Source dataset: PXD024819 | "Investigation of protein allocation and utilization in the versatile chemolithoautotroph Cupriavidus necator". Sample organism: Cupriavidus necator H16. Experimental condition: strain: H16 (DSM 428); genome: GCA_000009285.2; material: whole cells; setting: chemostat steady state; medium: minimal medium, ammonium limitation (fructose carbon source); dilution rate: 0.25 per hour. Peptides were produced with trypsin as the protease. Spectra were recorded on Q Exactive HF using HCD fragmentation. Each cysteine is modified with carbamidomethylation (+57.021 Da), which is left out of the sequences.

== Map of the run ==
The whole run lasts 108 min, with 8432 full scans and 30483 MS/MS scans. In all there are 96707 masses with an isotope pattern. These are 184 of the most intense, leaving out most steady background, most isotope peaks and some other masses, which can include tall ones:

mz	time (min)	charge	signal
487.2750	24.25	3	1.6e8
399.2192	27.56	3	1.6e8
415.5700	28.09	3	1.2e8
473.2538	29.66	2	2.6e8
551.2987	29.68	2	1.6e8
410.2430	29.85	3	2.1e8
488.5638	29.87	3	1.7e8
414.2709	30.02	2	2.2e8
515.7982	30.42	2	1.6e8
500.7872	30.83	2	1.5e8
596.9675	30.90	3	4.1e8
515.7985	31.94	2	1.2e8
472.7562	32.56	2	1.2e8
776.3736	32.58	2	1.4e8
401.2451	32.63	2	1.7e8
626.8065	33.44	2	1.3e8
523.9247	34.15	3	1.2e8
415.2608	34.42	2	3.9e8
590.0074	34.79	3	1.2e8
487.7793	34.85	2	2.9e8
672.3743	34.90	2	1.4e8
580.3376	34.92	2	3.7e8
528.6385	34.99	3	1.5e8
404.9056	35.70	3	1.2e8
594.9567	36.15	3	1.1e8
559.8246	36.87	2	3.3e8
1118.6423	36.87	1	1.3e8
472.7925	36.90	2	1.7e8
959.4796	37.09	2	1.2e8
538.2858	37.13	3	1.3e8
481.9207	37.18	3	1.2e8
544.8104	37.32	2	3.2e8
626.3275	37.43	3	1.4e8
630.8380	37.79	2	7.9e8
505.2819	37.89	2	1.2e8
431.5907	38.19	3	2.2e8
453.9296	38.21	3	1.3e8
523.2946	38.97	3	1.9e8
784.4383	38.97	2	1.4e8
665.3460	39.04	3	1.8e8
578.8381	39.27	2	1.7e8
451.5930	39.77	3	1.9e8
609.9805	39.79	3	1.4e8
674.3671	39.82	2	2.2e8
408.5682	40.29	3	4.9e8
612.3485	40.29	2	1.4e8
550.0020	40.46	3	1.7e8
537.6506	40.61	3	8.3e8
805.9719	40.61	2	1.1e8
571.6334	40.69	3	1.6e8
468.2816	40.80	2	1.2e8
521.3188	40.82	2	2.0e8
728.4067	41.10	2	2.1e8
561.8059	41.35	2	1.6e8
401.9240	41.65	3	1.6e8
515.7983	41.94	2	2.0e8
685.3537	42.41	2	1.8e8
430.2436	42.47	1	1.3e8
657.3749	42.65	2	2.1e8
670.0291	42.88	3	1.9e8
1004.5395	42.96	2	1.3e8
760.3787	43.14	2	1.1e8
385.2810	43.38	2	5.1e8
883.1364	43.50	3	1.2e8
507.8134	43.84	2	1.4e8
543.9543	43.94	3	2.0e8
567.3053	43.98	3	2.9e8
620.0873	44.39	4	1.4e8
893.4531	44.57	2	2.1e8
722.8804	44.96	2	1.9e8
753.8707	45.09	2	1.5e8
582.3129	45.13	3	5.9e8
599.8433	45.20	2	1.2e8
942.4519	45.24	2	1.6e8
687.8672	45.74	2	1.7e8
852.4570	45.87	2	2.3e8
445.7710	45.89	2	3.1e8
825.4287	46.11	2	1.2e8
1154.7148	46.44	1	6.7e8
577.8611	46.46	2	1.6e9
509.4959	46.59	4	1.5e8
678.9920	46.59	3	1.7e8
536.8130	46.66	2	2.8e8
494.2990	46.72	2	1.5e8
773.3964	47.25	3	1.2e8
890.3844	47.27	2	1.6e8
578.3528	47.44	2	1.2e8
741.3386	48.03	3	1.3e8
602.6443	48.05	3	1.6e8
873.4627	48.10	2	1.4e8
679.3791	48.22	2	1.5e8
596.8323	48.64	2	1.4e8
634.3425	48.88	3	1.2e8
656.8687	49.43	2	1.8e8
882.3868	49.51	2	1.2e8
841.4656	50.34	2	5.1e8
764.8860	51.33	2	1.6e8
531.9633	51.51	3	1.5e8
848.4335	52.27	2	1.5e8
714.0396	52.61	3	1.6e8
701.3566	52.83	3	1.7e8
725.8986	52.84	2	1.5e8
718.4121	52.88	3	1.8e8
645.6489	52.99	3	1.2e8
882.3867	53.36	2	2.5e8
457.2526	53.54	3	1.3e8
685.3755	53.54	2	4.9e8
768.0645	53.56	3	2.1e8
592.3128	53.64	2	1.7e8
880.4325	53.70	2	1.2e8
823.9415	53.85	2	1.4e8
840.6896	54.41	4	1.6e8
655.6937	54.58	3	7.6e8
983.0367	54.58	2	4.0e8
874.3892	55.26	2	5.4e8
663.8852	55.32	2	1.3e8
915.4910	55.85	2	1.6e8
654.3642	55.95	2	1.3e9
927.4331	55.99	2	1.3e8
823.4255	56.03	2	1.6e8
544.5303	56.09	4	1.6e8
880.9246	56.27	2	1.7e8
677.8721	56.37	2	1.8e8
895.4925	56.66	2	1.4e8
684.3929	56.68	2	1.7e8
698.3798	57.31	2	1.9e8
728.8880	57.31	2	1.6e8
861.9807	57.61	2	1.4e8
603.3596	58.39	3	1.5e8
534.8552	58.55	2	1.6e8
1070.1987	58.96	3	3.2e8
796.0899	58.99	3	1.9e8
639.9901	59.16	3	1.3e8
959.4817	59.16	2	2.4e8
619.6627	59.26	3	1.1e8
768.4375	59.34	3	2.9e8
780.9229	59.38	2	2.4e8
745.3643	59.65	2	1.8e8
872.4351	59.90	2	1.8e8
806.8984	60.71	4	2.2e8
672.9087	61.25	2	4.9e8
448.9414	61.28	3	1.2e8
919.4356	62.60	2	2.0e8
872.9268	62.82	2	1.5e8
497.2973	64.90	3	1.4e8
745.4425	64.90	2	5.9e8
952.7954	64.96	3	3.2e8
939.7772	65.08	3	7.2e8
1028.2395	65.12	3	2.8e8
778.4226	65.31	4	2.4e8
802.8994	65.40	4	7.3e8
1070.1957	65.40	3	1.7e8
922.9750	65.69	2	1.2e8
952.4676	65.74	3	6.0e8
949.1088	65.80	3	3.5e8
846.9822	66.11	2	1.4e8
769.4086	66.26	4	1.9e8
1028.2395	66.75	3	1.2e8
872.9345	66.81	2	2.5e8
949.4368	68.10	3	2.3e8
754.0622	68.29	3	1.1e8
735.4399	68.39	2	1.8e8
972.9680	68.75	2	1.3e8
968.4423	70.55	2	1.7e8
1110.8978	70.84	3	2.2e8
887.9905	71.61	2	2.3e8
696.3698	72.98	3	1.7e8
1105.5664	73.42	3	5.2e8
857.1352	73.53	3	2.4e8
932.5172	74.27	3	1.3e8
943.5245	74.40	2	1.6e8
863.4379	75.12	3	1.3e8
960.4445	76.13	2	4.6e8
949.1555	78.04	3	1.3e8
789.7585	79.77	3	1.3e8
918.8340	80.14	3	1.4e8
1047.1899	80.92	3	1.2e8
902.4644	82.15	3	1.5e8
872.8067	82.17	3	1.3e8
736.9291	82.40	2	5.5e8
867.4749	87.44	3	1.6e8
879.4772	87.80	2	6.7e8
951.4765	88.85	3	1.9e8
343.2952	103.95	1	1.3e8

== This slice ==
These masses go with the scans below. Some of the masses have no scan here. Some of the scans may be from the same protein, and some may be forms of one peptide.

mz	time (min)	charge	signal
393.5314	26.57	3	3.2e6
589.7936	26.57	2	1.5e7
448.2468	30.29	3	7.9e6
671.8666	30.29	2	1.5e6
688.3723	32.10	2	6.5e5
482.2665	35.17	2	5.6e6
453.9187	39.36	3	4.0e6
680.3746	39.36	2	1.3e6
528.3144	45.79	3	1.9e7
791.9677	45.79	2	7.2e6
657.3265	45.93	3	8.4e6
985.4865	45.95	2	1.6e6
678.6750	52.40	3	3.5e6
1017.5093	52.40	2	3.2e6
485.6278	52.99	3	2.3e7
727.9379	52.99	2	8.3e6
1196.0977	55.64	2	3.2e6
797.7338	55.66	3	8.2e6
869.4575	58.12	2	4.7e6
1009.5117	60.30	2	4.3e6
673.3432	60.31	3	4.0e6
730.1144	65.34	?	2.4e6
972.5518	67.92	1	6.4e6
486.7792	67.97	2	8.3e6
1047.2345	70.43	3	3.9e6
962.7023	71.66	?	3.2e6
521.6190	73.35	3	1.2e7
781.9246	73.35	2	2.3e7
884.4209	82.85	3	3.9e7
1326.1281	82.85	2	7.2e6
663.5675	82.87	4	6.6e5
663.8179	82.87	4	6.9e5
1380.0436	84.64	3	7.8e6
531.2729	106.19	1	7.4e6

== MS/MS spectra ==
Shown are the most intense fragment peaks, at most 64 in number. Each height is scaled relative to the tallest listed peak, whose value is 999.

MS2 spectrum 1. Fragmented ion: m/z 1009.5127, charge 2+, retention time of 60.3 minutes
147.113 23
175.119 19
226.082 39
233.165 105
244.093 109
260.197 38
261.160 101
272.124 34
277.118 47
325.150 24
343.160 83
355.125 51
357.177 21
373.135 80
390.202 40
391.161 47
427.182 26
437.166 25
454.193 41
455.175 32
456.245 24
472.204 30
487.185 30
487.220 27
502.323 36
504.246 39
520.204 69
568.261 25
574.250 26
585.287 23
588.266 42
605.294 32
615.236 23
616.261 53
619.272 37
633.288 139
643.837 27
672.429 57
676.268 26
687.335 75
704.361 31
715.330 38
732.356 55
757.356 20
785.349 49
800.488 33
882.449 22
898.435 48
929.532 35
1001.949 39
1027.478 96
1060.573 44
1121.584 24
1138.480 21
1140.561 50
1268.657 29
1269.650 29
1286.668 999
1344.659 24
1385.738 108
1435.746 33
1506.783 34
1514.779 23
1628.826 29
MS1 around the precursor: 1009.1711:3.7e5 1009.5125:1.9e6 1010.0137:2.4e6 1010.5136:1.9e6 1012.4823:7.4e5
Matched peaks: 147.113 [y1] | 260.197 [y2] | 502.323 [y4] | 672.429 [y6] | 800.488 [y7] | 929.532 [y8] | 1060.573 [y9] | 1286.668 [y11] | 643.837 [y11^2] | 1385.738 [y12] | 1514.779 [y13] | 1628.826 [y14] | 261.160 [b2] | 390.202 [b3] | 504.246 [b4] | 633.288 [b5] | 732.356 [b6] | 1268.657 [y11-H2O] | 1269.650 [y11-NH3] | 487.220 [b4-NH3] | 616.261 [b5-NH3] | 715.330 [b6-NH3] | 233.165 [a2] | 605.294 [a5] | 704.361 [a6] | 226.082 [internal-EN-H2O] | 244.093 [internal-EN] | 277.118 [internal-FE] | 325.150 [internal-NEV-H2O] | 343.160 [internal-NEV] | 355.125 [internal-ENE-H2O] | 373.135 [internal-ENE] | 391.161 [internal-FEN] | 472.204 [internal-ENEV] | 487.185 [internal-PEME] | 520.204 [internal-FENE]
Top candidate: LFENEVPEMEQGLLEIK [very high, 99%]

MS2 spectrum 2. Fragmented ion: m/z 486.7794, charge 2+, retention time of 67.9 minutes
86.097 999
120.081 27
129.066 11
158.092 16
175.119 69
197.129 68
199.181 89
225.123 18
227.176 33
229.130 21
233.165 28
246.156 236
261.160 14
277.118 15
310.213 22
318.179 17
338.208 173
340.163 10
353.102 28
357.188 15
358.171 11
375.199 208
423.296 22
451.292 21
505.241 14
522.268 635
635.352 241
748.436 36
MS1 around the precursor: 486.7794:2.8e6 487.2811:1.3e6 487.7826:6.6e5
Matched peaks: 175.119 [y1] | 246.156 [y2] | 375.199 [y3] | 522.268 [y4] | 635.352 [y5] | 318.179 [y5^2] | 748.436 [y6] | 225.123 [b2] | 338.208 [b3] | 451.292 [b4] | 158.092 [y1-NH3] | 229.130 [y2-NH3] | 357.188 [y3-H2O] | 358.171 [y3-NH3] | 505.241 [y4-NH3] | 197.129 [a2] | 310.213 [a3] | 423.296 [a4] | 199.181 [internal-IL-CO] | 227.176 [internal-IL] | 233.165 [internal-LF-CO] | 261.160 [internal-LF] | 277.118 [internal-FE] | 86.097 [immonium L/I] | 120.081 [immonium F]
Top candidate: [Gln->pyro-Glu]-QILLFEAR [very high, 99%]

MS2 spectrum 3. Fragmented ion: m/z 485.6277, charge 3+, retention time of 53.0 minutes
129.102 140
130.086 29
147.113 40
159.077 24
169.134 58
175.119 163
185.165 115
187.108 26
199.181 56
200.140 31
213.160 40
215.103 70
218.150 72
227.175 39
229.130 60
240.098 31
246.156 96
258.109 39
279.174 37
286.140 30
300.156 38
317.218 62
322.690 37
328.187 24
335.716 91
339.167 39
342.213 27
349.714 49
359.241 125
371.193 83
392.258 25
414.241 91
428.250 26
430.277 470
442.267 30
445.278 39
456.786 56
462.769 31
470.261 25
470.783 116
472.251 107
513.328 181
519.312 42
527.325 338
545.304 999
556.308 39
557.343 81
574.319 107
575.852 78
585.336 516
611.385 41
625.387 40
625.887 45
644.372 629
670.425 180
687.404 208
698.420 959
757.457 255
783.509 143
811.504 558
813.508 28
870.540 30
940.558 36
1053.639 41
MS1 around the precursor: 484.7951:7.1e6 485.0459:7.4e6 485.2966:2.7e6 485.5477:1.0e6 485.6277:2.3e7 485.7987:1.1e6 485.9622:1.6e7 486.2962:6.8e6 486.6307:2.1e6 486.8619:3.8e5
Matched peaks: 175.119 [y1] | 246.156 [y2] | 359.241 [y3] | 430.277 [y4] | 545.304 [y5] | 644.372 [y6] | 322.690 [y6^2] | 757.457 [y7] | 870.540 [y8] | 472.251 [b4] | 585.336 [b5] | 698.420 [b6] | 349.714 [b6^2] | 811.504 [b7] | 229.130 [y2-NH3] | 342.213 [y3-NH3] | 557.343 [a5] | 670.425 [a6] | 783.509 [a7] | 185.165 [internal-VL-CO] | 187.108 [internal-VD-CO] | 199.181 [internal-LL-CO] | 213.160 [internal-VL] | 215.103 [internal-VD] | 227.175 [internal-LL] | 286.140 [internal-VDA] | 300.156 [internal-DAL] | 328.187 [internal-LVD] | 371.193 [internal-DALA]
Top candidate: SREVLLLVDALAR [very high, 99%]
Apparently also in the isolation window: KISNIRDLLPVLEQVAK/4 at m/z 484.80, with 147.113 [y1] | 218.150 [y2] | 317.218 [y3] | 445.278 [y4] | 574.319 [y5] | 687.404 [y6] | 940.558 [b8] | 1053.639 [b9]

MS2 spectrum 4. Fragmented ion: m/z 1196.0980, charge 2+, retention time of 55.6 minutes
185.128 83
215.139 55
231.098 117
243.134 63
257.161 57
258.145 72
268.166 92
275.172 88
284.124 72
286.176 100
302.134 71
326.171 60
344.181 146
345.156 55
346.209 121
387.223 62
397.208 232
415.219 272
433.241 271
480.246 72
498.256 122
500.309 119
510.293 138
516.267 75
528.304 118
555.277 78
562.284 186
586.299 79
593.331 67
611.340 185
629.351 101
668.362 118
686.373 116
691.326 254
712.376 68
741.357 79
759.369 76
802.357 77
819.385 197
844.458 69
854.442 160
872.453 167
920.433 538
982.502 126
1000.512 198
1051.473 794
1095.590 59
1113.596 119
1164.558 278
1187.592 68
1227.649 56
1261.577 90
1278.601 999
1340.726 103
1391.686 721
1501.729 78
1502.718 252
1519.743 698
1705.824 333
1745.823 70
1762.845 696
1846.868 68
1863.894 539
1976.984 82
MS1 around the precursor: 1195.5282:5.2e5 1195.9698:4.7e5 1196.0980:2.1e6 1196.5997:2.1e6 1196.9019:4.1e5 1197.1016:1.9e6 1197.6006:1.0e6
Matched peaks: 275.172 [y2] | 346.209 [y3] | 433.241 [y4] | 562.284 [y5] | 691.326 [y6] | 819.385 [y7] | 920.433 [y8] | 1051.473 [y9] | 1164.558 [y10] | 1278.601 [y11] | 1391.686 [y12] | 1519.743 [y13] | 1705.824 [y14] | 1762.845 [y15] | 1863.894 [y16] | 1976.984 [y17] | 185.128 [b2] | 286.176 [b3] | 415.219 [b4] | 528.304 [b5] | 629.351 [b6] | 686.373 [b7] | 872.453 [b8] | 1000.512 [b9] | 1113.596 [b10] | 1227.649 [b11] | 1340.726 [b12] | 257.161 [y2-H2O] | 258.145 [y2-NH3] | 802.357 [y7-NH3] | 1261.577 [y11-NH3] | 1501.729 [y13-H2O] | 1502.718 [y13-NH3] | 1745.823 [y15-NH3] | 1846.868 [y16-NH3] | 268.166 [b3-H2O] | 397.208 [b4-H2O] | 510.293 [b5-H2O] | 611.340 [b6-H2O] | 668.362 [b7-H2O] | 854.442 [b8-H2O] | 982.502 [b9-H2O] | 1095.590 [b10-H2O] | 387.223 [a4] | 500.309 [a5] | 844.458 [a8] | 1187.592 [parent-NH3^2] | 215.139 [internal-LT] | 231.098 [internal-TE] | 243.134 [internal-EL] | 284.124 [internal-ATE-H2O] | 302.134 [internal-ATE] | 326.171 [internal-TEL-H2O] | 344.181 [internal-TEL] | 345.156 [internal-TGW]
Top candidate: LATELTGWQINIMTQEESAQK [very high, 99%]

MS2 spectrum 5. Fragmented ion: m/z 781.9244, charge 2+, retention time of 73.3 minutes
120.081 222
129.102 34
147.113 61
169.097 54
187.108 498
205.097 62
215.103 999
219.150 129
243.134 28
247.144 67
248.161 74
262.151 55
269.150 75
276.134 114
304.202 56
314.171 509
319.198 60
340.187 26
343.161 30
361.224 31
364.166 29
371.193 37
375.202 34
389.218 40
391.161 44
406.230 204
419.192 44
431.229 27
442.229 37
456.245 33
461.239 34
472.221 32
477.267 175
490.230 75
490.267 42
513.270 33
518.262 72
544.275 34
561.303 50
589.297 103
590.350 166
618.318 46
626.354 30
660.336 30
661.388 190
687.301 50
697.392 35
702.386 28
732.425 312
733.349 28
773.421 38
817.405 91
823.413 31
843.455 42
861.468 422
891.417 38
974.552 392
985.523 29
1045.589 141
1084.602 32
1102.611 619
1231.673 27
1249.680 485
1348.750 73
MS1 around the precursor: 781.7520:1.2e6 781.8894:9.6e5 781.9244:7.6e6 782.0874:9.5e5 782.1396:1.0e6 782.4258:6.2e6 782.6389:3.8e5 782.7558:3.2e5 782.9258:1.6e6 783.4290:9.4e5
Matched peaks: 147.113 [y1] | 248.161 [y2] | 319.198 [y3] | 406.230 [y4] | 477.267 [y5] | 590.350 [y6] | 661.388 [y7] | 732.425 [y8] | 861.468 [y9] | 974.552 [y10] | 1045.589 [y11] | 1102.611 [y12] | 1249.680 [y13] | 1348.750 [y14] | 215.103 [b2] | 314.171 [b3] | 461.239 [b4] | 518.262 [b5] | 589.297 [b6] | 702.386 [b7] | 129.102 [y1-H2O] | 843.455 [y9-H2O] | 1084.602 [y12-H2O] | 1231.673 [y13-H2O] | 187.108 [a2] | 490.267 [a5] | 561.303 [a6] | 205.097 [internal-FG] | 219.150 [internal-VF-CO] | 243.134 [internal-LE] | 247.144 [internal-VF] | 276.134 [internal-FGA] | 371.193 [internal-GALE] | 375.202 [internal-VFGA] | 389.218 [internal-FGAL] | 120.081 [immonium F]
Top candidate: DVVFGALEAALASATK [very high, 99%]

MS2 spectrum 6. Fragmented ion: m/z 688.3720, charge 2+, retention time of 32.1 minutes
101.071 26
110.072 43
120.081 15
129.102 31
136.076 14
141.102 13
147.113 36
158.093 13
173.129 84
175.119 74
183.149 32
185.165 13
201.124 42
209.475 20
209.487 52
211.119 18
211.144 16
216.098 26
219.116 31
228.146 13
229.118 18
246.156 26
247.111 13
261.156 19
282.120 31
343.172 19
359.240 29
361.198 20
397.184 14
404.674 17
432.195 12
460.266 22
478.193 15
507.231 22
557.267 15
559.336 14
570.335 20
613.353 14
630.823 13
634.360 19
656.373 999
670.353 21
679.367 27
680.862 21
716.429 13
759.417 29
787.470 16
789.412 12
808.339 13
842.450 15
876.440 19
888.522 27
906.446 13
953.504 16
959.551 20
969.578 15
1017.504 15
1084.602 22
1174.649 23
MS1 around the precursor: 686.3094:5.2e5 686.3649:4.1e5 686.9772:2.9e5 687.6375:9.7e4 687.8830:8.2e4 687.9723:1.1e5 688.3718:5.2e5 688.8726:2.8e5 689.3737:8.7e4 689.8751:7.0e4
Matched peaks: 175.119 [y1] | 246.156 [y2] | 359.240 [y3] | 228.146 [b2] | 343.172 [b3] | 1017.504 [b9] | 158.093 [y1-NH3] | 969.578 [y9-CH4SO] | 1084.602 [y10-CH4SO] | 211.119 [b2-NH3] | 397.184 [b4-NH3] | 953.504 [b9-CH4SO] | 656.373 [parent-CH4SO^2] | 679.367 [parent-H2O^2]
Top candidate: ARDALLTM[Oxidation]ELAR [high, 90%]

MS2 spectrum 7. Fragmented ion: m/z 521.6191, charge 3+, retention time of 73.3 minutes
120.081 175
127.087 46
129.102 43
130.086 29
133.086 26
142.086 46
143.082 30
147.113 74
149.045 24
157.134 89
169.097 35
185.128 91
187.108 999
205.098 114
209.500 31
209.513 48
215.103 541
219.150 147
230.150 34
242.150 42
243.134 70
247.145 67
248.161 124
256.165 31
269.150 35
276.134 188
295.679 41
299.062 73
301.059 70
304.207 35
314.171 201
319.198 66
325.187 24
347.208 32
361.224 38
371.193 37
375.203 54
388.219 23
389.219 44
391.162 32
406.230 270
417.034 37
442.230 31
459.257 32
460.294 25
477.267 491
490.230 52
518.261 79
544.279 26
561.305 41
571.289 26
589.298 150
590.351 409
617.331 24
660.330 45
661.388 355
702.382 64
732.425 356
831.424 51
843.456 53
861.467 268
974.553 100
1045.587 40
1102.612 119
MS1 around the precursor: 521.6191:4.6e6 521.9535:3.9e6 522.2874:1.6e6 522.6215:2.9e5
Same neutral mass as scan 5, in a different charge state and at about the same time. The peaks in common include scan 5's y5, y6, y7, y8, y9, y10, y11 and y12.
Matched peaks: 147.113 [y1] | 248.161 [y2] | 319.198 [y3] | 406.230 [y4] | 477.267 [y5] | 590.351 [y6] | 295.679 [y6^2] | 661.388 [y7] | 732.425 [y8] | 861.467 [y9] | 974.553 [y10] | 1045.587 [y11] | 1102.612 [y12] | 215.103 [b2] | 314.171 [b3] | 518.261 [b5] | 589.298 [b6] | 702.382 [b7] | 831.424 [b8] | 129.102 [y1-H2O] | 130.086 [y1-NH3] | 230.150 [y2-H2O] | 388.219 [y4-H2O] | 459.257 [y5-H2O] | 843.456 [y9-H2O] | 571.289 [b6-H2O] | 187.108 [a2] | 561.305 [a6] | 143.082 [internal-AA] | 157.134 [internal-AL-CO] | 185.128 [internal-AL] | 205.098 [internal-FG] | 219.150 [internal-VF-CO] | 242.150 [internal-GAL] | 243.134 [internal-LE] | 247.145 [internal-VF] | 256.165 [internal-AAL] | 276.134 [internal-FGA] | 371.193 [internal-GALE] | 375.203 [internal-VFGA] | 389.219 [internal-FGAL] | 120.081 [immonium F]
Top candidate: DVVFGALEAALASATK [very high, 99%]

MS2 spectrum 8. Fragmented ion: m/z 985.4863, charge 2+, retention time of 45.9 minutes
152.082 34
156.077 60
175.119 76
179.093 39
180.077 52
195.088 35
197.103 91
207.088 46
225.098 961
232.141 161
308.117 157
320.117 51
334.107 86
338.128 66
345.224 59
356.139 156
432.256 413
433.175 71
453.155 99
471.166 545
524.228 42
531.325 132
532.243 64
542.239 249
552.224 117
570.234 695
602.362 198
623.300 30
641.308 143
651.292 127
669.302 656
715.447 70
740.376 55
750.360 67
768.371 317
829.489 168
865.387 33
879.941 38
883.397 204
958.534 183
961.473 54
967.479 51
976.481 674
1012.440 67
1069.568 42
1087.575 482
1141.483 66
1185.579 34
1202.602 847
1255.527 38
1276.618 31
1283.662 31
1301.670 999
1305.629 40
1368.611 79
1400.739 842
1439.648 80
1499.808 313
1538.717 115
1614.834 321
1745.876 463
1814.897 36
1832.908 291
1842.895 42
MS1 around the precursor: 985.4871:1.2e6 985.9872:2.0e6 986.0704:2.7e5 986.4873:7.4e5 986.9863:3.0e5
Matched peaks: 175.119 [y1] | 232.141 [y2] | 345.224 [y3] | 432.256 [y4] | 531.325 [y5] | 602.362 [y6] | 715.447 [y7] | 829.489 [y8] | 958.534 [y9] | 1087.575 [y10] | 1202.602 [y11] | 1301.670 [y12] | 1400.739 [y13] | 1499.808 [y14] | 1614.834 [y15] | 1745.876 [y16] | 1832.908 [y17] | 225.098 [b2] | 356.139 [b3] | 471.166 [b4] | 570.234 [b5] | 669.302 [b6] | 768.371 [b7] | 883.397 [b8] | 1012.440 [b9] | 1141.483 [b10] | 1255.527 [b11] | 1368.611 [b12] | 1439.648 [b13] | 1538.717 [b14] | 1069.568 [y10-H2O] | 1185.579 [y11-NH3] | 1283.662 [y12-H2O] | 1814.897 [y17-H2O] | 207.088 [b2-H2O] | 338.128 [b3-H2O] | 453.155 [b4-H2O] | 552.224 [b5-H2O] | 651.292 [b6-H2O] | 750.360 [b7-H2O] | 865.387 [b8-H2O] | 197.103 [a2] | 542.239 [a5] | 641.308 [a6] | 740.376 [a7] | 976.481 [parent-H2O^2] | 334.107 [internal-SMD] | 433.175 [internal-SMDV]
Top candidate: HSMDVVVDEENLAVSIGR [very high, 99%]

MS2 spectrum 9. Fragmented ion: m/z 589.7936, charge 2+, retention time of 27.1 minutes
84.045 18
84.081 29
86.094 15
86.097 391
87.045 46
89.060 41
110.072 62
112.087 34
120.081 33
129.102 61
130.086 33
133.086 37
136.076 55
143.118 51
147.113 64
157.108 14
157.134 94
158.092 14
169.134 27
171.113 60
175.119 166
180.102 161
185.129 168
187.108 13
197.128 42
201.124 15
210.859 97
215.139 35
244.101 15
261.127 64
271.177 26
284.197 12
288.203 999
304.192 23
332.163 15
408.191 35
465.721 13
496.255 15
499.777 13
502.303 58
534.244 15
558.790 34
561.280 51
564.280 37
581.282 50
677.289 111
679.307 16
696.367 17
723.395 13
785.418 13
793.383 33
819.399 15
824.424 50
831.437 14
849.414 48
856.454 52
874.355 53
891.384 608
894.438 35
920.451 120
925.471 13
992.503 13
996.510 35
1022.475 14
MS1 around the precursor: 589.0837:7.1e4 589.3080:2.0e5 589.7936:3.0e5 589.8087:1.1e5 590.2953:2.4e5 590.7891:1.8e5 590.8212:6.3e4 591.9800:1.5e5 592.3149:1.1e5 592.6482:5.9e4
Matched peaks: 175.119 [y1] | 288.203 [y2] | 502.303 [y4] | 1022.475 [y8] | 677.289 [b5] | 891.384 [b7] | 157.108 [y1-H2O] | 158.092 [y1-NH3] | 271.177 [y2-NH3] | 874.355 [b7-NH3] | 581.282 [parent-NH3^2] | 84.045 [immonium E-H2O] | 86.097 [immonium L/I] | 112.087 [immonium R-NH3] | 120.081 [immonium F]
Top candidate: RFEEDVDIR [very high, 99%]

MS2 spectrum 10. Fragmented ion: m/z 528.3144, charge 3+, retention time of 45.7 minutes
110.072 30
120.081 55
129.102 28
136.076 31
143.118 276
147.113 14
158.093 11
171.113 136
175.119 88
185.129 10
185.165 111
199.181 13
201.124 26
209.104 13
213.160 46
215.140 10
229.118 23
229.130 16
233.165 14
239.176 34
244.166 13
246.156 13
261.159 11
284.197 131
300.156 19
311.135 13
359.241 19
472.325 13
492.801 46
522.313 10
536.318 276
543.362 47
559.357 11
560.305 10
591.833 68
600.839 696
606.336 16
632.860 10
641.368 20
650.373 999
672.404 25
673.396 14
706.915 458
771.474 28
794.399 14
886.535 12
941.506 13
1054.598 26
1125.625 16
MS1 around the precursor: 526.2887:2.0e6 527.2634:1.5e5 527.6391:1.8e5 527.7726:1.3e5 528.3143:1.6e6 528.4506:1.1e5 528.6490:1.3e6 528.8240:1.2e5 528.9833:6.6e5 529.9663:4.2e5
Matched peaks: 175.119 [y1] | 246.156 [y2] | 359.241 [y3] | 472.325 [y4] | 543.362 [y5] | 672.404 [y6] | 771.474 [y7] | 492.801 [y9^2] | 536.318 [y10^2] | 600.839 [y11^2] | 650.373 [y12^2] | 706.915 [y13^2] | 171.113 [b2] | 284.197 [b3] | 158.093 [y1-NH3] | 229.130 [y2-NH3] | 1054.598 [y10-NH3] | 591.833 [y11-H2O^2] | 641.368 [y12-H2O^2] | 143.118 [a2] | 522.313 [parent-H2O^3] | 185.129 [internal-AL] | 185.165 [internal-IV-CO] | 201.124 [internal-VE-CO] | 213.160 [internal-IV] | 229.118 [internal-VE] | 300.156 [internal-VEA]
Top candidate: GLIVESGRVEALLAR [very high, 99%]

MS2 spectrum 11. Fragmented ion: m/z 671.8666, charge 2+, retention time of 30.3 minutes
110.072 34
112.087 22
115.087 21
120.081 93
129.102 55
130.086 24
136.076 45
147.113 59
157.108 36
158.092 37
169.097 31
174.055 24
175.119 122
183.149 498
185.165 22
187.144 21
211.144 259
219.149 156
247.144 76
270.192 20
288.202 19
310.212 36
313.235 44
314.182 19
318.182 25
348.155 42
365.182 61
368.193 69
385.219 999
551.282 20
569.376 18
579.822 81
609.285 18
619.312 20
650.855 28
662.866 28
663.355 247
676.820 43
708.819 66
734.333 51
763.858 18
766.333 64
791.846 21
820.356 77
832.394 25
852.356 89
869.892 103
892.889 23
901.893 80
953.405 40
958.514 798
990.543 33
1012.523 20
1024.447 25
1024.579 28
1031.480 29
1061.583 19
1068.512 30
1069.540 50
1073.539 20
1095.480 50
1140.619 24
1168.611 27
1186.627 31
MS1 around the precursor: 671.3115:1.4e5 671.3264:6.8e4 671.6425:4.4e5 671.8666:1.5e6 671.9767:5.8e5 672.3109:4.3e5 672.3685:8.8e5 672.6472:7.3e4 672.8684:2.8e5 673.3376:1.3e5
Matched peaks: 175.119 [y1] | 958.514 [y9] | 1073.539 [y10] | 1186.627 [y11] | 270.192 [b2] | 385.219 [b3] | 1012.523 [b9] | 1069.540 [b10] | 1168.611 [b11] | 157.108 [y1-H2O] | 158.092 [y1-NH3] | 314.182 [y3-NH3] | 368.193 [b3-NH3] | 318.182 [b6-NH3^2] | 1140.619 [a11] | 662.866 [parent-H2O^2] | 663.355 [parent-NH3^2] | 183.149 [internal-PI-CO] | 211.144 [internal-PI] | 112.087 [immonium R-NH3]
Top candidate: RIDPIGTCVGVR [very high, 99%]

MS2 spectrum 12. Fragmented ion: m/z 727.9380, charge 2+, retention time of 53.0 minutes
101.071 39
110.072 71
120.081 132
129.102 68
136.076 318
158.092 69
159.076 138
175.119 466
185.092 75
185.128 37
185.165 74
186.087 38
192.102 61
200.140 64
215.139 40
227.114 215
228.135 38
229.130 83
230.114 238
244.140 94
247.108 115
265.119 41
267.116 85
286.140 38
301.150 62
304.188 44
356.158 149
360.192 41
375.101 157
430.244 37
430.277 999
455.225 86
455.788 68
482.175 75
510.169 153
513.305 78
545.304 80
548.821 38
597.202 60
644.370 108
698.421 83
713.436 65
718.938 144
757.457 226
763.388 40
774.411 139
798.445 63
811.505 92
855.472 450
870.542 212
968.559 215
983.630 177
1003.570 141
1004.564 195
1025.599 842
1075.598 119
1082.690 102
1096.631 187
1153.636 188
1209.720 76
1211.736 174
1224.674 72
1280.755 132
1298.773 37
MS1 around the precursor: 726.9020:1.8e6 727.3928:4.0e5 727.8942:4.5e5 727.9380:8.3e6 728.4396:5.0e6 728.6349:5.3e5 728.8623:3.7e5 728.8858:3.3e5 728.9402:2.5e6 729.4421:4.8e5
Same neutral mass as scan 3, at another charge and at about the same time. Recurring here: scan 3's b6, b7, y1, y4, y5, y6, y7 and y8.
Matched peaks: 175.119 [y1] | 430.277 [y4] | 545.304 [y5] | 644.370 [y6] | 757.457 [y7] | 870.542 [y8] | 983.630 [y9] | 1082.690 [y10] | 1211.736 [y11] | 244.140 [b2] | 698.421 [b6] | 811.505 [b7] | 455.788 [b8^2] | 1025.599 [b9] | 513.305 [b9^2] | 1096.631 [b10] | 548.821 [b10^2] | 1209.720 [b11] | 1280.755 [b12] | 158.092 [y1-NH3] | 229.130 [y2-NH3] | 227.114 [b2-NH3] | 356.158 [b3-NH3] | 455.225 [b4-NH3] | 718.938 [parent-H2O^2] | 185.128 [internal-AL] | 286.140 [internal-VDA]
Top candidate: SREVLLLVDALAR [very high, 99%]

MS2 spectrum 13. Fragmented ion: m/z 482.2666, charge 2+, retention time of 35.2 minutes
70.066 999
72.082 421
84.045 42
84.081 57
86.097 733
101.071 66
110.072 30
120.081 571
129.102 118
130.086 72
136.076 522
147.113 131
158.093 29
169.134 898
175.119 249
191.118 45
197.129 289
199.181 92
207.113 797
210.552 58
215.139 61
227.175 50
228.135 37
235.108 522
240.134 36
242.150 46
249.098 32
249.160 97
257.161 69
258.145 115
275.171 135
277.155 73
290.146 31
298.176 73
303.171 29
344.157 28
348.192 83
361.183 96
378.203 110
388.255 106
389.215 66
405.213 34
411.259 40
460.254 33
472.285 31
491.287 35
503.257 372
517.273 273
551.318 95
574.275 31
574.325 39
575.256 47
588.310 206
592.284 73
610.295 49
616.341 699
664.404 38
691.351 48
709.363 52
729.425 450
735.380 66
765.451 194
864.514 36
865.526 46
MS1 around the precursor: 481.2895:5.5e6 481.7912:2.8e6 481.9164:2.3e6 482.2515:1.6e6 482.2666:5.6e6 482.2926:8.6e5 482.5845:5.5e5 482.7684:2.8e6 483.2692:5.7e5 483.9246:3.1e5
Matched peaks: 175.119 [y1] | 290.146 [y2] | 389.215 [y3] | 503.257 [y4] | 616.341 [y5] | 729.425 [y6] | 235.108 [b2] | 348.192 [b3] | 158.093 [y1-NH3] | 207.113 [a2] | 199.181 [internal-IL-CO] | 227.175 [internal-IL] | 228.135 [internal-LN] | 249.160 [internal-YI-CO] | 277.155 [internal-YI] | 72.082 [immonium V] | 86.097 [immonium L/I] | 136.076 [immonium Y]
Top candidate: AYILNVDR [very high, 99%]

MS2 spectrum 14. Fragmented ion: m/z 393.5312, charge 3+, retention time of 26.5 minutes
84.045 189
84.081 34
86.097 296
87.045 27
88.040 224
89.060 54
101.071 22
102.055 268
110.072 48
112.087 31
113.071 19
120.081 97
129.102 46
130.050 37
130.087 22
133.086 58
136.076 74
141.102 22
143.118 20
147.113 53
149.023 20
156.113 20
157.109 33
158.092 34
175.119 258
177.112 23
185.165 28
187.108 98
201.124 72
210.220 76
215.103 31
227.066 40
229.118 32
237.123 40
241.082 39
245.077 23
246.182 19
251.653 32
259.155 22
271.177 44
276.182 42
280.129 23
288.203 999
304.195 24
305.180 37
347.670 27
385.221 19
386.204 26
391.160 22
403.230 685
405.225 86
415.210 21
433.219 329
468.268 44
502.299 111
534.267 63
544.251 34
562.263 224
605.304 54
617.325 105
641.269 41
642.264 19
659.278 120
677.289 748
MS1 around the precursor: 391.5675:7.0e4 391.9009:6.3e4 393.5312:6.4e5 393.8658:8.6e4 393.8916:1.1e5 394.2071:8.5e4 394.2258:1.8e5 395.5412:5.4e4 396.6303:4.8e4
Same neutral mass as scan 9, at another charge. The peaks in common include that scan's b5, y1, y2 and y4.
Matched peaks: 175.119 [y1] | 288.203 [y2] | 403.230 [y3] | 502.299 [y4] | 251.653 [y4^2] | 617.325 [y5] | 433.219 [b3] | 562.263 [b4] | 677.289 [b5] | 157.109 [y1-H2O] | 158.092 [y1-NH3] | 271.177 [y2-NH3] | 385.221 [y3-H2O] | 386.204 [y3-NH3] | 415.210 [b3-H2O] | 544.251 [b4-H2O] | 659.278 [b5-H2O] | 276.182 [a2] | 405.225 [a3] | 534.267 [a4] | 187.108 [internal-DV-CO] | 201.124 [internal-DI-CO] | 215.103 [internal-DV] | 227.066 [internal-ED-H2O] | 229.118 [internal-DI] | 245.077 [internal-ED] | 84.045 [immonium E-H2O] | 86.097 [immonium L/I] | 88.040 [immonium D] | 102.055 [immonium E] | 112.087 [immonium R-NH3] | 120.081 [immonium F]
Top candidate: RFEEDVDIR [very high, 99%]

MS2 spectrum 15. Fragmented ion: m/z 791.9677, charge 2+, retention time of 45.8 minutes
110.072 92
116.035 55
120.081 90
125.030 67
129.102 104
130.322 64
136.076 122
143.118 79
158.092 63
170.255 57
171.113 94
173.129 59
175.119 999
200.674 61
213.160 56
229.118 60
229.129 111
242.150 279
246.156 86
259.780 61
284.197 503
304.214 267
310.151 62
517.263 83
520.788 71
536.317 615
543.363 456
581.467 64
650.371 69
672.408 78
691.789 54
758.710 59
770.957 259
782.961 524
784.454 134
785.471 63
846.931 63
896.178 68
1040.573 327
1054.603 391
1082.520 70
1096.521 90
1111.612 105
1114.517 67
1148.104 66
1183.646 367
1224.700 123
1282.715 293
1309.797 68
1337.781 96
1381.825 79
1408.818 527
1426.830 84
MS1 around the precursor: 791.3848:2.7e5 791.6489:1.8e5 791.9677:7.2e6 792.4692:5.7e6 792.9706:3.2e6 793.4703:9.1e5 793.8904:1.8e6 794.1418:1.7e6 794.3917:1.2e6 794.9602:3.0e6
The same neutral mass as scan 10, at another charge and at about the same time. Recurring here: scan 10's b2, b3, y1, y2, y5, y6, y10^2 and y12^2.
Matched peaks: 175.119 [y1] | 246.156 [y2] | 543.363 [y5] | 672.408 [y6] | 536.317 [y10^2] | 650.371 [y12^2] | 171.113 [b2] | 284.197 [b3] | 1040.573 [b10] | 520.788 [b10^2] | 1111.612 [b11] | 1224.700 [b12] | 1337.781 [b13] | 1408.818 [b14] | 158.092 [y1-NH3] | 229.129 [y2-NH3] | 1054.603 [y10-NH3] | 1183.646 [y11-NH3] | 1282.715 [y12-NH3] | 143.118 [a2] | 782.961 [parent-H2O^2] | 213.160 [internal-IV] | 229.118 [internal-VE]
Top candidate: GLIVESGRVEALLAR [very high, 99%]

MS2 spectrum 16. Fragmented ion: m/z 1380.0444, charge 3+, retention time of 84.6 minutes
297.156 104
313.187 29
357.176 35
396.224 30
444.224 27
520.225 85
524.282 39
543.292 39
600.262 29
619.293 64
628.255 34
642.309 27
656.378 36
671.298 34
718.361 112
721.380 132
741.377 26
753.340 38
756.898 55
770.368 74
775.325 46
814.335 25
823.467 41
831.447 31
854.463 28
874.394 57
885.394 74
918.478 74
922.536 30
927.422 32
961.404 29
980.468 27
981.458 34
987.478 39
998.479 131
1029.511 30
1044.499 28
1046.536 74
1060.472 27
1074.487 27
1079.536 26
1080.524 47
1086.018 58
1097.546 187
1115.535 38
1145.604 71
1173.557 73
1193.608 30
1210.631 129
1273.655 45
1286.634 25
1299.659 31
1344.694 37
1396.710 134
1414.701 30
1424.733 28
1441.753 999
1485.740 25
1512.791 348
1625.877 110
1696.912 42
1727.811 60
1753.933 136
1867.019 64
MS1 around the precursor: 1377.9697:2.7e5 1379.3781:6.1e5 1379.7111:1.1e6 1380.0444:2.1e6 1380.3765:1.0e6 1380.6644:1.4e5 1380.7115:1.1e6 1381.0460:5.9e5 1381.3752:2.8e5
Matched peaks: 520.225 [y4] | 619.293 [y5] | 718.361 [y6] | 831.447 [y7] | 918.478 [y8] | 1046.536 [y9] | 1145.604 [y10] | 1273.655 [y11] | 1344.694 [y12] | 1441.753 [y13] | 721.380 [y13^2] | 1512.791 [y14] | 756.898 [y14^2] | 1625.877 [y15] | 1696.912 [y16] | 1753.933 [y17] | 1867.019 [y18] | 357.176 [b3] | 600.262 [b6] | 671.298 [b7] | 770.368 [b8] | 885.394 [b9] | 998.479 [b10] | 1097.546 [b11] | 1210.631 [b12] | 1396.710 [b13] | 1727.811 [b16] | 1029.511 [y9-NH3] | 1424.733 [y13-NH3] | 753.340 [b8-NH3] | 980.468 [b10-H2O] | 981.458 [b10-NH3] | 1079.536 [b11-H2O] | 1080.524 [b11-NH3] | 1193.608 [b12-NH3] | 297.156 [internal-PAQ] | 313.187 [internal-GALA] | 396.224 [internal-PAQV] | 444.224 [internal-PAQF] | 524.282 [internal-PAQVQ] | 543.292 [internal-PAQFV] | 656.378 [internal-PAQFVI]
Top candidate: NEIGGEAVDIVLWSEDPAQFVIGALAPAQVQSIVVDEEK at M+2 [very high, 99%]

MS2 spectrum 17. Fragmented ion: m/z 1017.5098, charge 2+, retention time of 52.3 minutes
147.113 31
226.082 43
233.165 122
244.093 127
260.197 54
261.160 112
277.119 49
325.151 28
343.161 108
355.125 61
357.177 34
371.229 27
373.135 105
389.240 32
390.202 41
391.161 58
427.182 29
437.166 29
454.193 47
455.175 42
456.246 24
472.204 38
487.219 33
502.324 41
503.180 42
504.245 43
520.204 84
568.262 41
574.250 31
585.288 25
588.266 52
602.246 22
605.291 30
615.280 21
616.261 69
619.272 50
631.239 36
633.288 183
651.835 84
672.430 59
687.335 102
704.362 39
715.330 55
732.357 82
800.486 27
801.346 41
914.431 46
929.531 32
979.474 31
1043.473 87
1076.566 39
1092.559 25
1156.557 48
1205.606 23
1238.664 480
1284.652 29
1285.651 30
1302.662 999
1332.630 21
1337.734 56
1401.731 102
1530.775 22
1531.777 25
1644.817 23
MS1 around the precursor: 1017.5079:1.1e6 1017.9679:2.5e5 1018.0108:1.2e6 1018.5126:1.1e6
Relative to scan 1, the neutral mass is about 15.99 Da heavier. Shared peaks include scan 1's b5, b6, y1, y2, y4, y6, y7 and y8. Shifted by that mass, divided by the ion's charge: scan 1's y9 to 1076.566, y11 to 1302.662, y11^2 to 651.835, y12 to 1401.731, y13 to 1530.775.
Matched peaks: 147.113 [y1] | 260.197 [y2] | 389.240 [y3] | 502.324 [y4] | 672.430 [y6] | 800.486 [y7] | 929.531 [y8] | 1076.566 [y9] | 1205.606 [y10] | 1302.662 [y11] | 651.835 [y11^2] | 1401.731 [y12] | 1530.775 [y13] | 1644.817 [y14] | 261.160 [b2] | 390.202 [b3] | 504.245 [b4] | 633.288 [b5] | 732.357 [b6] | 371.229 [y3-H2O] | 1238.664 [y11-CH4SO] | 1284.652 [y11-H2O] | 1337.734 [y12-CH4SO] | 487.219 [b4-NH3] | 615.280 [b5-H2O] | 616.261 [b5-NH3] | 715.330 [b6-NH3] | 233.165 [a2] | 605.291 [a5] | 704.362 [a6] | 226.082 [internal-EN-H2O] | 244.093 [internal-EN] | 277.119 [internal-FE] | 325.151 [internal-NEV-H2O] | 343.161 [internal-NEV] | 355.125 [internal-ENE-H2O] | 373.135 [internal-ENE] | 391.161 [internal-FEN] | 472.204 [internal-ENEV] | 503.180 [internal-PEM[Oxidation]E] | 520.204 [internal-FENE] | 631.239 [internal-PEM[Oxidation]EQ] | 1285.651 [y11-H2O iso1] | 1531.777 [y13 iso1]
Top candidate: LFENEVPEM[Oxidation]EQGLLEIK [very high, 99%]

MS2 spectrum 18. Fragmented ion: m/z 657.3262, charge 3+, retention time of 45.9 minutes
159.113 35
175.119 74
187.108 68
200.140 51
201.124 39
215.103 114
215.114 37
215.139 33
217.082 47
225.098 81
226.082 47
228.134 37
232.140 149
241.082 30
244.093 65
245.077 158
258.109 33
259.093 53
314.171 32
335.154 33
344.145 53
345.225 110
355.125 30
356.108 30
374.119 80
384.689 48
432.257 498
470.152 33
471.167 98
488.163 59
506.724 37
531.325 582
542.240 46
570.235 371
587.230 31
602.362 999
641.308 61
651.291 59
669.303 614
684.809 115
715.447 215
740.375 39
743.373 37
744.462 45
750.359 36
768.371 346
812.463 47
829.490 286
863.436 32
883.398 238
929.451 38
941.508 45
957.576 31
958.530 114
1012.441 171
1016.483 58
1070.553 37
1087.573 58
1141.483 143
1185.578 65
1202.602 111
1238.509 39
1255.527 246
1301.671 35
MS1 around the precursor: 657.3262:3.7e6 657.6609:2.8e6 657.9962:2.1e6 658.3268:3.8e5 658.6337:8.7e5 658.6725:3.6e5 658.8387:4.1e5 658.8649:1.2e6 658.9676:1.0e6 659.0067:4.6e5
The same neutral mass as scan 8, at another charge and at about the same time. The peaks in common include that scan's y5, y6, y7, y8, y9, y10, y11 and y12.
Matched peaks: 175.119 [y1] | 232.140 [y2] | 345.225 [y3] | 432.257 [y4] | 531.325 [y5] | 602.362 [y6] | 715.447 [y7] | 829.490 [y8] | 958.530 [y9] | 1087.573 [y10] | 1202.602 [y11] | 1301.671 [y12] | 225.098 [b2] | 471.167 [b4] | 570.235 [b5] | 669.303 [b6] | 335.154 [b6^2] | 768.371 [b7] | 384.689 [b7^2] | 883.398 [b8] | 1012.441 [b9] | 506.724 [b9^2] | 1141.483 [b10] | 1255.527 [b11] | 684.809 [b12^2] | 215.114 [y2-NH3] | 812.463 [y8-NH3] | 941.508 [y9-NH3] | 1070.553 [y10-NH3] | 1185.578 [y11-NH3] | 651.291 [b6-H2O] | 750.359 [b7-H2O] | 1238.509 [b11-NH3] | 542.240 [a5] | 641.308 [a6] | 740.375 [a7] | 159.113 [internal-VS-CO] | 187.108 [internal-VS] | 200.140 [internal-NL-CO] | 201.124 [internal-SI] | 215.103 [internal-DV] | 217.082 [internal-DE-CO] | 226.082 [internal-EN-H2O] | 228.134 [internal-NL] | 241.082 [internal-EE-H2O] | 244.093 [internal-EN] | 245.077 [internal-DE] | 259.093 [internal-EE] | 314.171 [internal-DVV] | 344.145 [internal-VDE] | 356.108 [internal-DEE-H2O] | 374.119 [internal-DEE] | 488.163 [internal-DEEN]
Top candidate: HSMDVVVDEENLAVSIGR [very high, 99%]

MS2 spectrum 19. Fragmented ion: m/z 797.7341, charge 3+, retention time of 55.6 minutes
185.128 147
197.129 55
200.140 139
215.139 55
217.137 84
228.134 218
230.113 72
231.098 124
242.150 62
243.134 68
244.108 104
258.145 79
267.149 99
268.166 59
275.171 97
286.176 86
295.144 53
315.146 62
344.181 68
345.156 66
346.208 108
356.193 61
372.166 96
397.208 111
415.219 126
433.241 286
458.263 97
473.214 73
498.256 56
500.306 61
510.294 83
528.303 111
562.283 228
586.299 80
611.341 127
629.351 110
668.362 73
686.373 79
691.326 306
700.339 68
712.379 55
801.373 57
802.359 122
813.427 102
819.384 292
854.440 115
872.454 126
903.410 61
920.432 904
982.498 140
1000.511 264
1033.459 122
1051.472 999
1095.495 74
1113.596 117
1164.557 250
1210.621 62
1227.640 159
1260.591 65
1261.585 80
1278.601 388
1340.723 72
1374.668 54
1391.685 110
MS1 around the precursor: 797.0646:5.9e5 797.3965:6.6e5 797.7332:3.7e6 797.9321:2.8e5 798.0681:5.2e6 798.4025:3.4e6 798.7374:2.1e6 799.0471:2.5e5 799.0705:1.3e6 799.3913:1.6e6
The same neutral mass as scan 4, at another charge and at about the same time. The peaks in common include that scan's y5, y6, y7, y8, y9, y10, y11 and y12.
Matched peaks: 275.171 [y2] | 346.208 [y3] | 433.241 [y4] | 562.283 [y5] | 691.326 [y6] | 819.384 [y7] | 920.432 [y8] | 1051.472 [y9] | 1164.557 [y10] | 1278.601 [y11] | 1391.685 [y12] | 185.128 [b2] | 286.176 [b3] | 415.219 [b4] | 528.303 [b5] | 629.351 [b6] | 686.373 [b7] | 872.454 [b8] | 1000.511 [b9] | 1113.596 [b10] | 1227.640 [b11] | 1340.723 [b12] | 258.145 [y2-NH3] | 801.373 [y7-H2O] | 802.359 [y7-NH3] | 903.410 [y8-NH3] | 1033.459 [y9-H2O] | 1260.591 [y11-H2O] | 1261.585 [y11-NH3] | 1374.668 [y12-NH3] | 268.166 [b3-H2O] | 397.208 [b4-H2O] | 510.294 [b5-H2O] | 611.341 [b6-H2O] | 668.362 [b7-H2O] | 854.440 [b8-H2O] | 982.498 [b9-H2O] | 1210.621 [b11-NH3] | 500.306 [a5] | 197.129 [internal-LT-H2O] | 200.140 [internal-IN-CO] | 215.139 [internal-LT] | 228.134 [internal-IN] | 230.113 [internal-TQ] | 231.098 [internal-TE] | 242.150 [internal-QI] | 243.134 [internal-EL] | 244.108 [internal-GW] | 315.146 [internal-WQ] | 344.181 [internal-TEL] | 345.156 [internal-TGW] | 356.193 [internal-QIN] | 372.166 [internal-GWQ] | 473.214 [internal-TGWQ]
Top candidate: LATELTGWQINIMTQEESAQK [very high, 99%]

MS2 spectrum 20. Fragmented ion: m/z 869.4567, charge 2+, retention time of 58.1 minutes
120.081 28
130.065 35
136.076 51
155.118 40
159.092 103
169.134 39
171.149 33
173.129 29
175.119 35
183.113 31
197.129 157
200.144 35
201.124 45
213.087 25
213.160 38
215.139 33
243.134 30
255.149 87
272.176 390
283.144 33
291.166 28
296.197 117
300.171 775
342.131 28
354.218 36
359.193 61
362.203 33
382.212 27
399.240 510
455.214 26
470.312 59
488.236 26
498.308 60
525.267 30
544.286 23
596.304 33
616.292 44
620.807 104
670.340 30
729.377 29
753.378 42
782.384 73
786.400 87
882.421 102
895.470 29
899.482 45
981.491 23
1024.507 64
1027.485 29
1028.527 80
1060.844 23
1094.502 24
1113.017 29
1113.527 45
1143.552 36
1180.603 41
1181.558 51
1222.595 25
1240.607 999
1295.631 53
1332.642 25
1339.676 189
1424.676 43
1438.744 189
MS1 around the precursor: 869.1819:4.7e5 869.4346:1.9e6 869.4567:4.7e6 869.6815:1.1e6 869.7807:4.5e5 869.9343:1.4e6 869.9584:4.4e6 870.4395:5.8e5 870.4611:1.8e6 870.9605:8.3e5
Matched peaks: 359.193 [y3] | 488.236 [y4] | 616.292 [y5] | 729.377 [y6] | 786.400 [y7] | 899.482 [y8] | 1028.527 [y9] | 1143.552 [y10] | 1240.607 [y11] | 620.807 [y11^2] | 1339.676 [y12] | 670.340 [y12^2] | 1438.744 [y13] | 300.171 [b2] | 399.240 [b3] | 498.308 [b4] | 1222.595 [y11-H2O] | 272.176 [a2] | 470.312 [a4] | 169.134 [internal-VP-CO] | 197.129 [internal-VP] | 213.087 [internal-PD] | 213.160 [internal-LV] | 215.139 [internal-EL-CO] | 243.134 [internal-EL] | 296.197 [internal-VVP] | 342.131 [internal-PDE] | 455.214 [internal-PDEL] | 159.092 [immonium W]
Top candidate: WLVVPDELGLQEPDK [very high, 99%]

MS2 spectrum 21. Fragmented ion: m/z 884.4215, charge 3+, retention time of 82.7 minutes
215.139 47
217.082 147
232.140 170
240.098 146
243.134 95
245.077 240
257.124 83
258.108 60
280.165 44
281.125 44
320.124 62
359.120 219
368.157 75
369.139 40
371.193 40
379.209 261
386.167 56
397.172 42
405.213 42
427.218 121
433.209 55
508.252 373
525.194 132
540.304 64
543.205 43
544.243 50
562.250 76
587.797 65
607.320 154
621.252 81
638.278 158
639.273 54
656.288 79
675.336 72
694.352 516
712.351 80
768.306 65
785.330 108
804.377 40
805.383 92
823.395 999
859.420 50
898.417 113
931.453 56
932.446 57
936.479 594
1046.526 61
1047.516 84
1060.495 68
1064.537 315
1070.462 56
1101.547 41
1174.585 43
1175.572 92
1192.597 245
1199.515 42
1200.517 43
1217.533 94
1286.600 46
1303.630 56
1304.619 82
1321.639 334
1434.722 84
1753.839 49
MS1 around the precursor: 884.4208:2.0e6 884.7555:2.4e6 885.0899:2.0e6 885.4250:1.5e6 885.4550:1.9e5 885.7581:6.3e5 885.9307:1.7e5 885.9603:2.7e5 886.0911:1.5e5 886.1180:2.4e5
Matched peaks: 232.140 [y2] | 379.209 [y3] | 508.252 [y4] | 607.320 [y5] | 694.352 [y6] | 823.395 [y7] | 936.479 [y8] | 1064.537 [y9] | 1192.597 [y10] | 1321.639 [y11] | 1434.722 [y12] | 1753.839 [y15] | 245.077 [b2] | 359.120 [b3] | 543.205 [b5] | 656.288 [b6] | 785.330 [b7] | 898.417 [b8] | 1070.462 [b10] | 1217.533 [b11] | 805.383 [y7-H2O] | 1046.526 [y9-H2O] | 1047.516 [y9-NH3] | 1174.585 [y10-H2O] | 1175.572 [y10-NH3] | 587.797 [y10-H2O^2] | 1303.630 [y11-H2O] | 1304.619 [y11-NH3] | 525.194 [b5-H2O] | 638.278 [b6-H2O] | 768.306 [b7-NH3] | 1199.515 [b11-H2O] | 1200.517 [b11-NH3] | 217.082 [a2] | 215.139 [internal-IE-CO] | 240.098 [internal-EQ-H2O] | 243.134 [internal-IE] | 257.124 [internal-QQ] | 258.108 [internal-EQ] | 320.124 [internal-GDF] | 368.157 [internal-EQQ-H2O] | 371.193 [internal-IEQ] | 386.167 [internal-EQQ] | 427.218 [internal-PSIE] | 433.209 [internal-LGDF] | 540.304 [internal-PSIEL]
Top candidate: DENPSIELGDFIEQQIESVEFGR [very high, 99%]

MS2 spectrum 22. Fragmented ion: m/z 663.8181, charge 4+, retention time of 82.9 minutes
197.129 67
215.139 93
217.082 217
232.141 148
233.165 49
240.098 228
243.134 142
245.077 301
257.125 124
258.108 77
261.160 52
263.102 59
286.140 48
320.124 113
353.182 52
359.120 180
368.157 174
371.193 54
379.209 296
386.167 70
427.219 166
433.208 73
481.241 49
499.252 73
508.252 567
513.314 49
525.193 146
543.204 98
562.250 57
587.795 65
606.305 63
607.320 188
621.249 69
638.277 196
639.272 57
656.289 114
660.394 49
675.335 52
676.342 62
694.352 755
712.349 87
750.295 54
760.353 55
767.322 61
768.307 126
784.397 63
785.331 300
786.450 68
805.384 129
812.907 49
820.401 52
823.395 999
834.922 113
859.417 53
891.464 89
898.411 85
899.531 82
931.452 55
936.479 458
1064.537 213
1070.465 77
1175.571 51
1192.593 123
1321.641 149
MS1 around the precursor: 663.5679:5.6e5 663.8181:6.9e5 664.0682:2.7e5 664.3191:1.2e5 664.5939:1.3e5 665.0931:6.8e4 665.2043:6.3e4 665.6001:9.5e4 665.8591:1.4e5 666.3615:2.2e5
Matched peaks: 232.141 [y2] | 379.209 [y3] | 508.252 [y4] | 607.320 [y5] | 694.352 [y6] | 823.395 [y7] | 936.479 [y8] | 1064.537 [y9] | 1192.593 [y10] | 1321.641 [y11] | 245.077 [b2] | 359.120 [b3] | 543.204 [b5] | 656.289 [b6] | 785.331 [b7] | 898.411 [b8] | 1070.465 [b10] | 676.342 [y6-H2O] | 805.384 [y7-H2O] | 1175.571 [y10-NH3] | 587.795 [y10-H2O^2] | 525.193 [b5-H2O] | 638.277 [b6-H2O] | 767.322 [b7-H2O] | 768.307 [b7-NH3] | 217.082 [a2] | 215.139 [internal-IE-CO] | 233.165 [internal-FI-CO] | 240.098 [internal-EQ-H2O] | 243.134 [internal-IE] | 257.125 [internal-QQ] | 258.108 [internal-EQ] | 261.160 [internal-FI] | 263.102 [internal-DF] | 286.140 [internal-LGD] | 320.124 [internal-GDF] | 353.182 [internal-IEQ-H2O] | 368.157 [internal-EQQ-H2O] | 371.193 [internal-IEQ] | 386.167 [internal-EQQ] | 427.219 [internal-PSIE] | 433.208 [internal-LGDF] | 499.252 [internal-IEQQ]
Top candidate: DENPSIELGDFIEQQIESVEFGR at M+1 [very high, 99%]

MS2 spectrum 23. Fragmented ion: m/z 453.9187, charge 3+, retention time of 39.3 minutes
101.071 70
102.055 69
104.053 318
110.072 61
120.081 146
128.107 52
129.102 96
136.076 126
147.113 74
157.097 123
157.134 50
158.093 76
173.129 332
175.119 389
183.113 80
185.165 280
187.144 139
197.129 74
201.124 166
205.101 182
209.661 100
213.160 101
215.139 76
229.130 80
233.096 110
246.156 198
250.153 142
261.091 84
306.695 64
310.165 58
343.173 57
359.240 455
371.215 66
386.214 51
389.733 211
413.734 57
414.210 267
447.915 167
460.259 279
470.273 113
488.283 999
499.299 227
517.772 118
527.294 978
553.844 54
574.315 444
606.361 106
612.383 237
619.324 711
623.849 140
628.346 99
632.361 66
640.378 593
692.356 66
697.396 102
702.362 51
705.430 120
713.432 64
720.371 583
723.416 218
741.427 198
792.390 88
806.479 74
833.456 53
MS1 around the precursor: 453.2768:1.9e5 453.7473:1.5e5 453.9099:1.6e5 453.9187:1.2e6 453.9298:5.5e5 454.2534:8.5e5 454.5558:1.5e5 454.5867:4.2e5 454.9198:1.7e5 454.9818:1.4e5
Relative to scan 6, the neutral mass is about 16.00 Da lighter. Recurring here: that scan's b3, y1, y2 and y3.
Matched peaks: 175.119 [y1] | 246.156 [y2] | 359.240 [y3] | 488.283 [y4] | 619.324 [y5] | 310.165 [y5^2] | 720.371 [y6] | 833.456 [y7] | 343.173 [b3] | 414.210 [b4] | 527.294 [b5] | 640.378 [b6] | 741.427 [b7] | 371.215 [b7^2] | 158.093 [y1-NH3] | 229.130 [y2-NH3] | 470.273 [y4-H2O] | 702.362 [y6-H2O] | 723.416 [b7-H2O] | 386.214 [a4] | 499.299 [a5] | 612.383 [a6] | 713.432 [a7] | 447.915 [parent-H2O^3] | 187.144 [internal-LT-CO] | 197.129 [internal-LT-H2O] | 205.101 [internal-TM-CO] | 215.139 [internal-LT] | 233.096 [internal-TM] | 261.091 [internal-ME] | 102.055 [immonium E] | 104.053 [immonium M]
Top candidate: ARDALLTMELAR [very high, 99%]

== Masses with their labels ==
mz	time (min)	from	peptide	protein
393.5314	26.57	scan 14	RFEEDVDIR	nusA
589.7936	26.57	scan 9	RFEEDVDIR	nusA
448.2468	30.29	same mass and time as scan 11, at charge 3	RIDPIGTCVGVR	nusA
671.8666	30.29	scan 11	RIDPIGTCVGVR	nusA
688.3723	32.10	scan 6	ARDALLTM[Oxidation]ELAR	nusA
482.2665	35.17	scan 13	AYILNVDR	nusA
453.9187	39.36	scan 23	ARDALLTMELAR	nusA
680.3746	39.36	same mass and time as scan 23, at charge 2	ARDALLTMELAR	nusA
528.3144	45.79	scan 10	GLIVESGRVEALLAR	nusA
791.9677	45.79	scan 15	GLIVESGRVEALLAR	nusA
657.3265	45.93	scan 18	HSMDVVVDEENLAVSIGR	nusA
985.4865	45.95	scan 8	HSMDVVVDEENLAVSIGR	nusA
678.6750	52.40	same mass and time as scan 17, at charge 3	LFENEVPEM[Oxidation]EQGLLEIK	nusA
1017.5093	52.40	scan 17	LFENEVPEM[Oxidation]EQGLLEIK	nusA
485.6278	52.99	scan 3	SREVLLLVDALAR	nusA
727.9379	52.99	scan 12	SREVLLLVDALAR	nusA
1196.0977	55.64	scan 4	LATELTGWQINIMTQEESAQK	nusA
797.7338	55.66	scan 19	LATELTGWQINIMTQEESAQK	nusA
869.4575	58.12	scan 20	WLVVPDELGLQEPDK	nusA
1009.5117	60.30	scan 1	LFENEVPEMEQGLLEIK	nusA
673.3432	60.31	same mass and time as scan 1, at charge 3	LFENEVPEMEQGLLEIK	nusA
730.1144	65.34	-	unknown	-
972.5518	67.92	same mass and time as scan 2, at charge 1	[Gln->pyro-Glu]-QILLFEAR	nusA
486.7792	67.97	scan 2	[Gln->pyro-Glu]-QILLFEAR	nusA
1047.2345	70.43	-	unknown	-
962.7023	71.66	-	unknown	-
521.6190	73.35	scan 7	DVVFGALEAALASATK	nusA
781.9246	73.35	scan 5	DVVFGALEAALASATK	nusA
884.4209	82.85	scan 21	DENPSIELGDFIEQQIESVEFGR	nusA
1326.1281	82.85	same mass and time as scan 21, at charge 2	DENPSIELGDFIEQQIESVEFGR	nusA
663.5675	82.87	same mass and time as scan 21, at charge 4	DENPSIELGDFIEQQIESVEFGR	nusA
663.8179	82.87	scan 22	DENPSIELGDFIEQQIESVEFGR at M+1	nusA
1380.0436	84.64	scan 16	NEIGGEAVDIVLWSEDPAQFVIGALAPAQVQSIVVDEEK at M+2	nusA
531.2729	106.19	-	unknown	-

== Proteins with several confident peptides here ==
- Scans 1, 2, 3, 4, 5, 6, 7, 8, 9, 10, 11, 12, 13, 14, 15, 16, 17, 18, 19, 20, 21, 22 and 23: 14 peptides of Transcription termination/antitermination protein NusA (nusA, Q0K9B8). These scans cover residues 2-14, 21-36, 38-46, 62-107, 152-166, 183-190, 210-226, 246-257, 266-322, 329-349 and 412-423 of its 491 residues.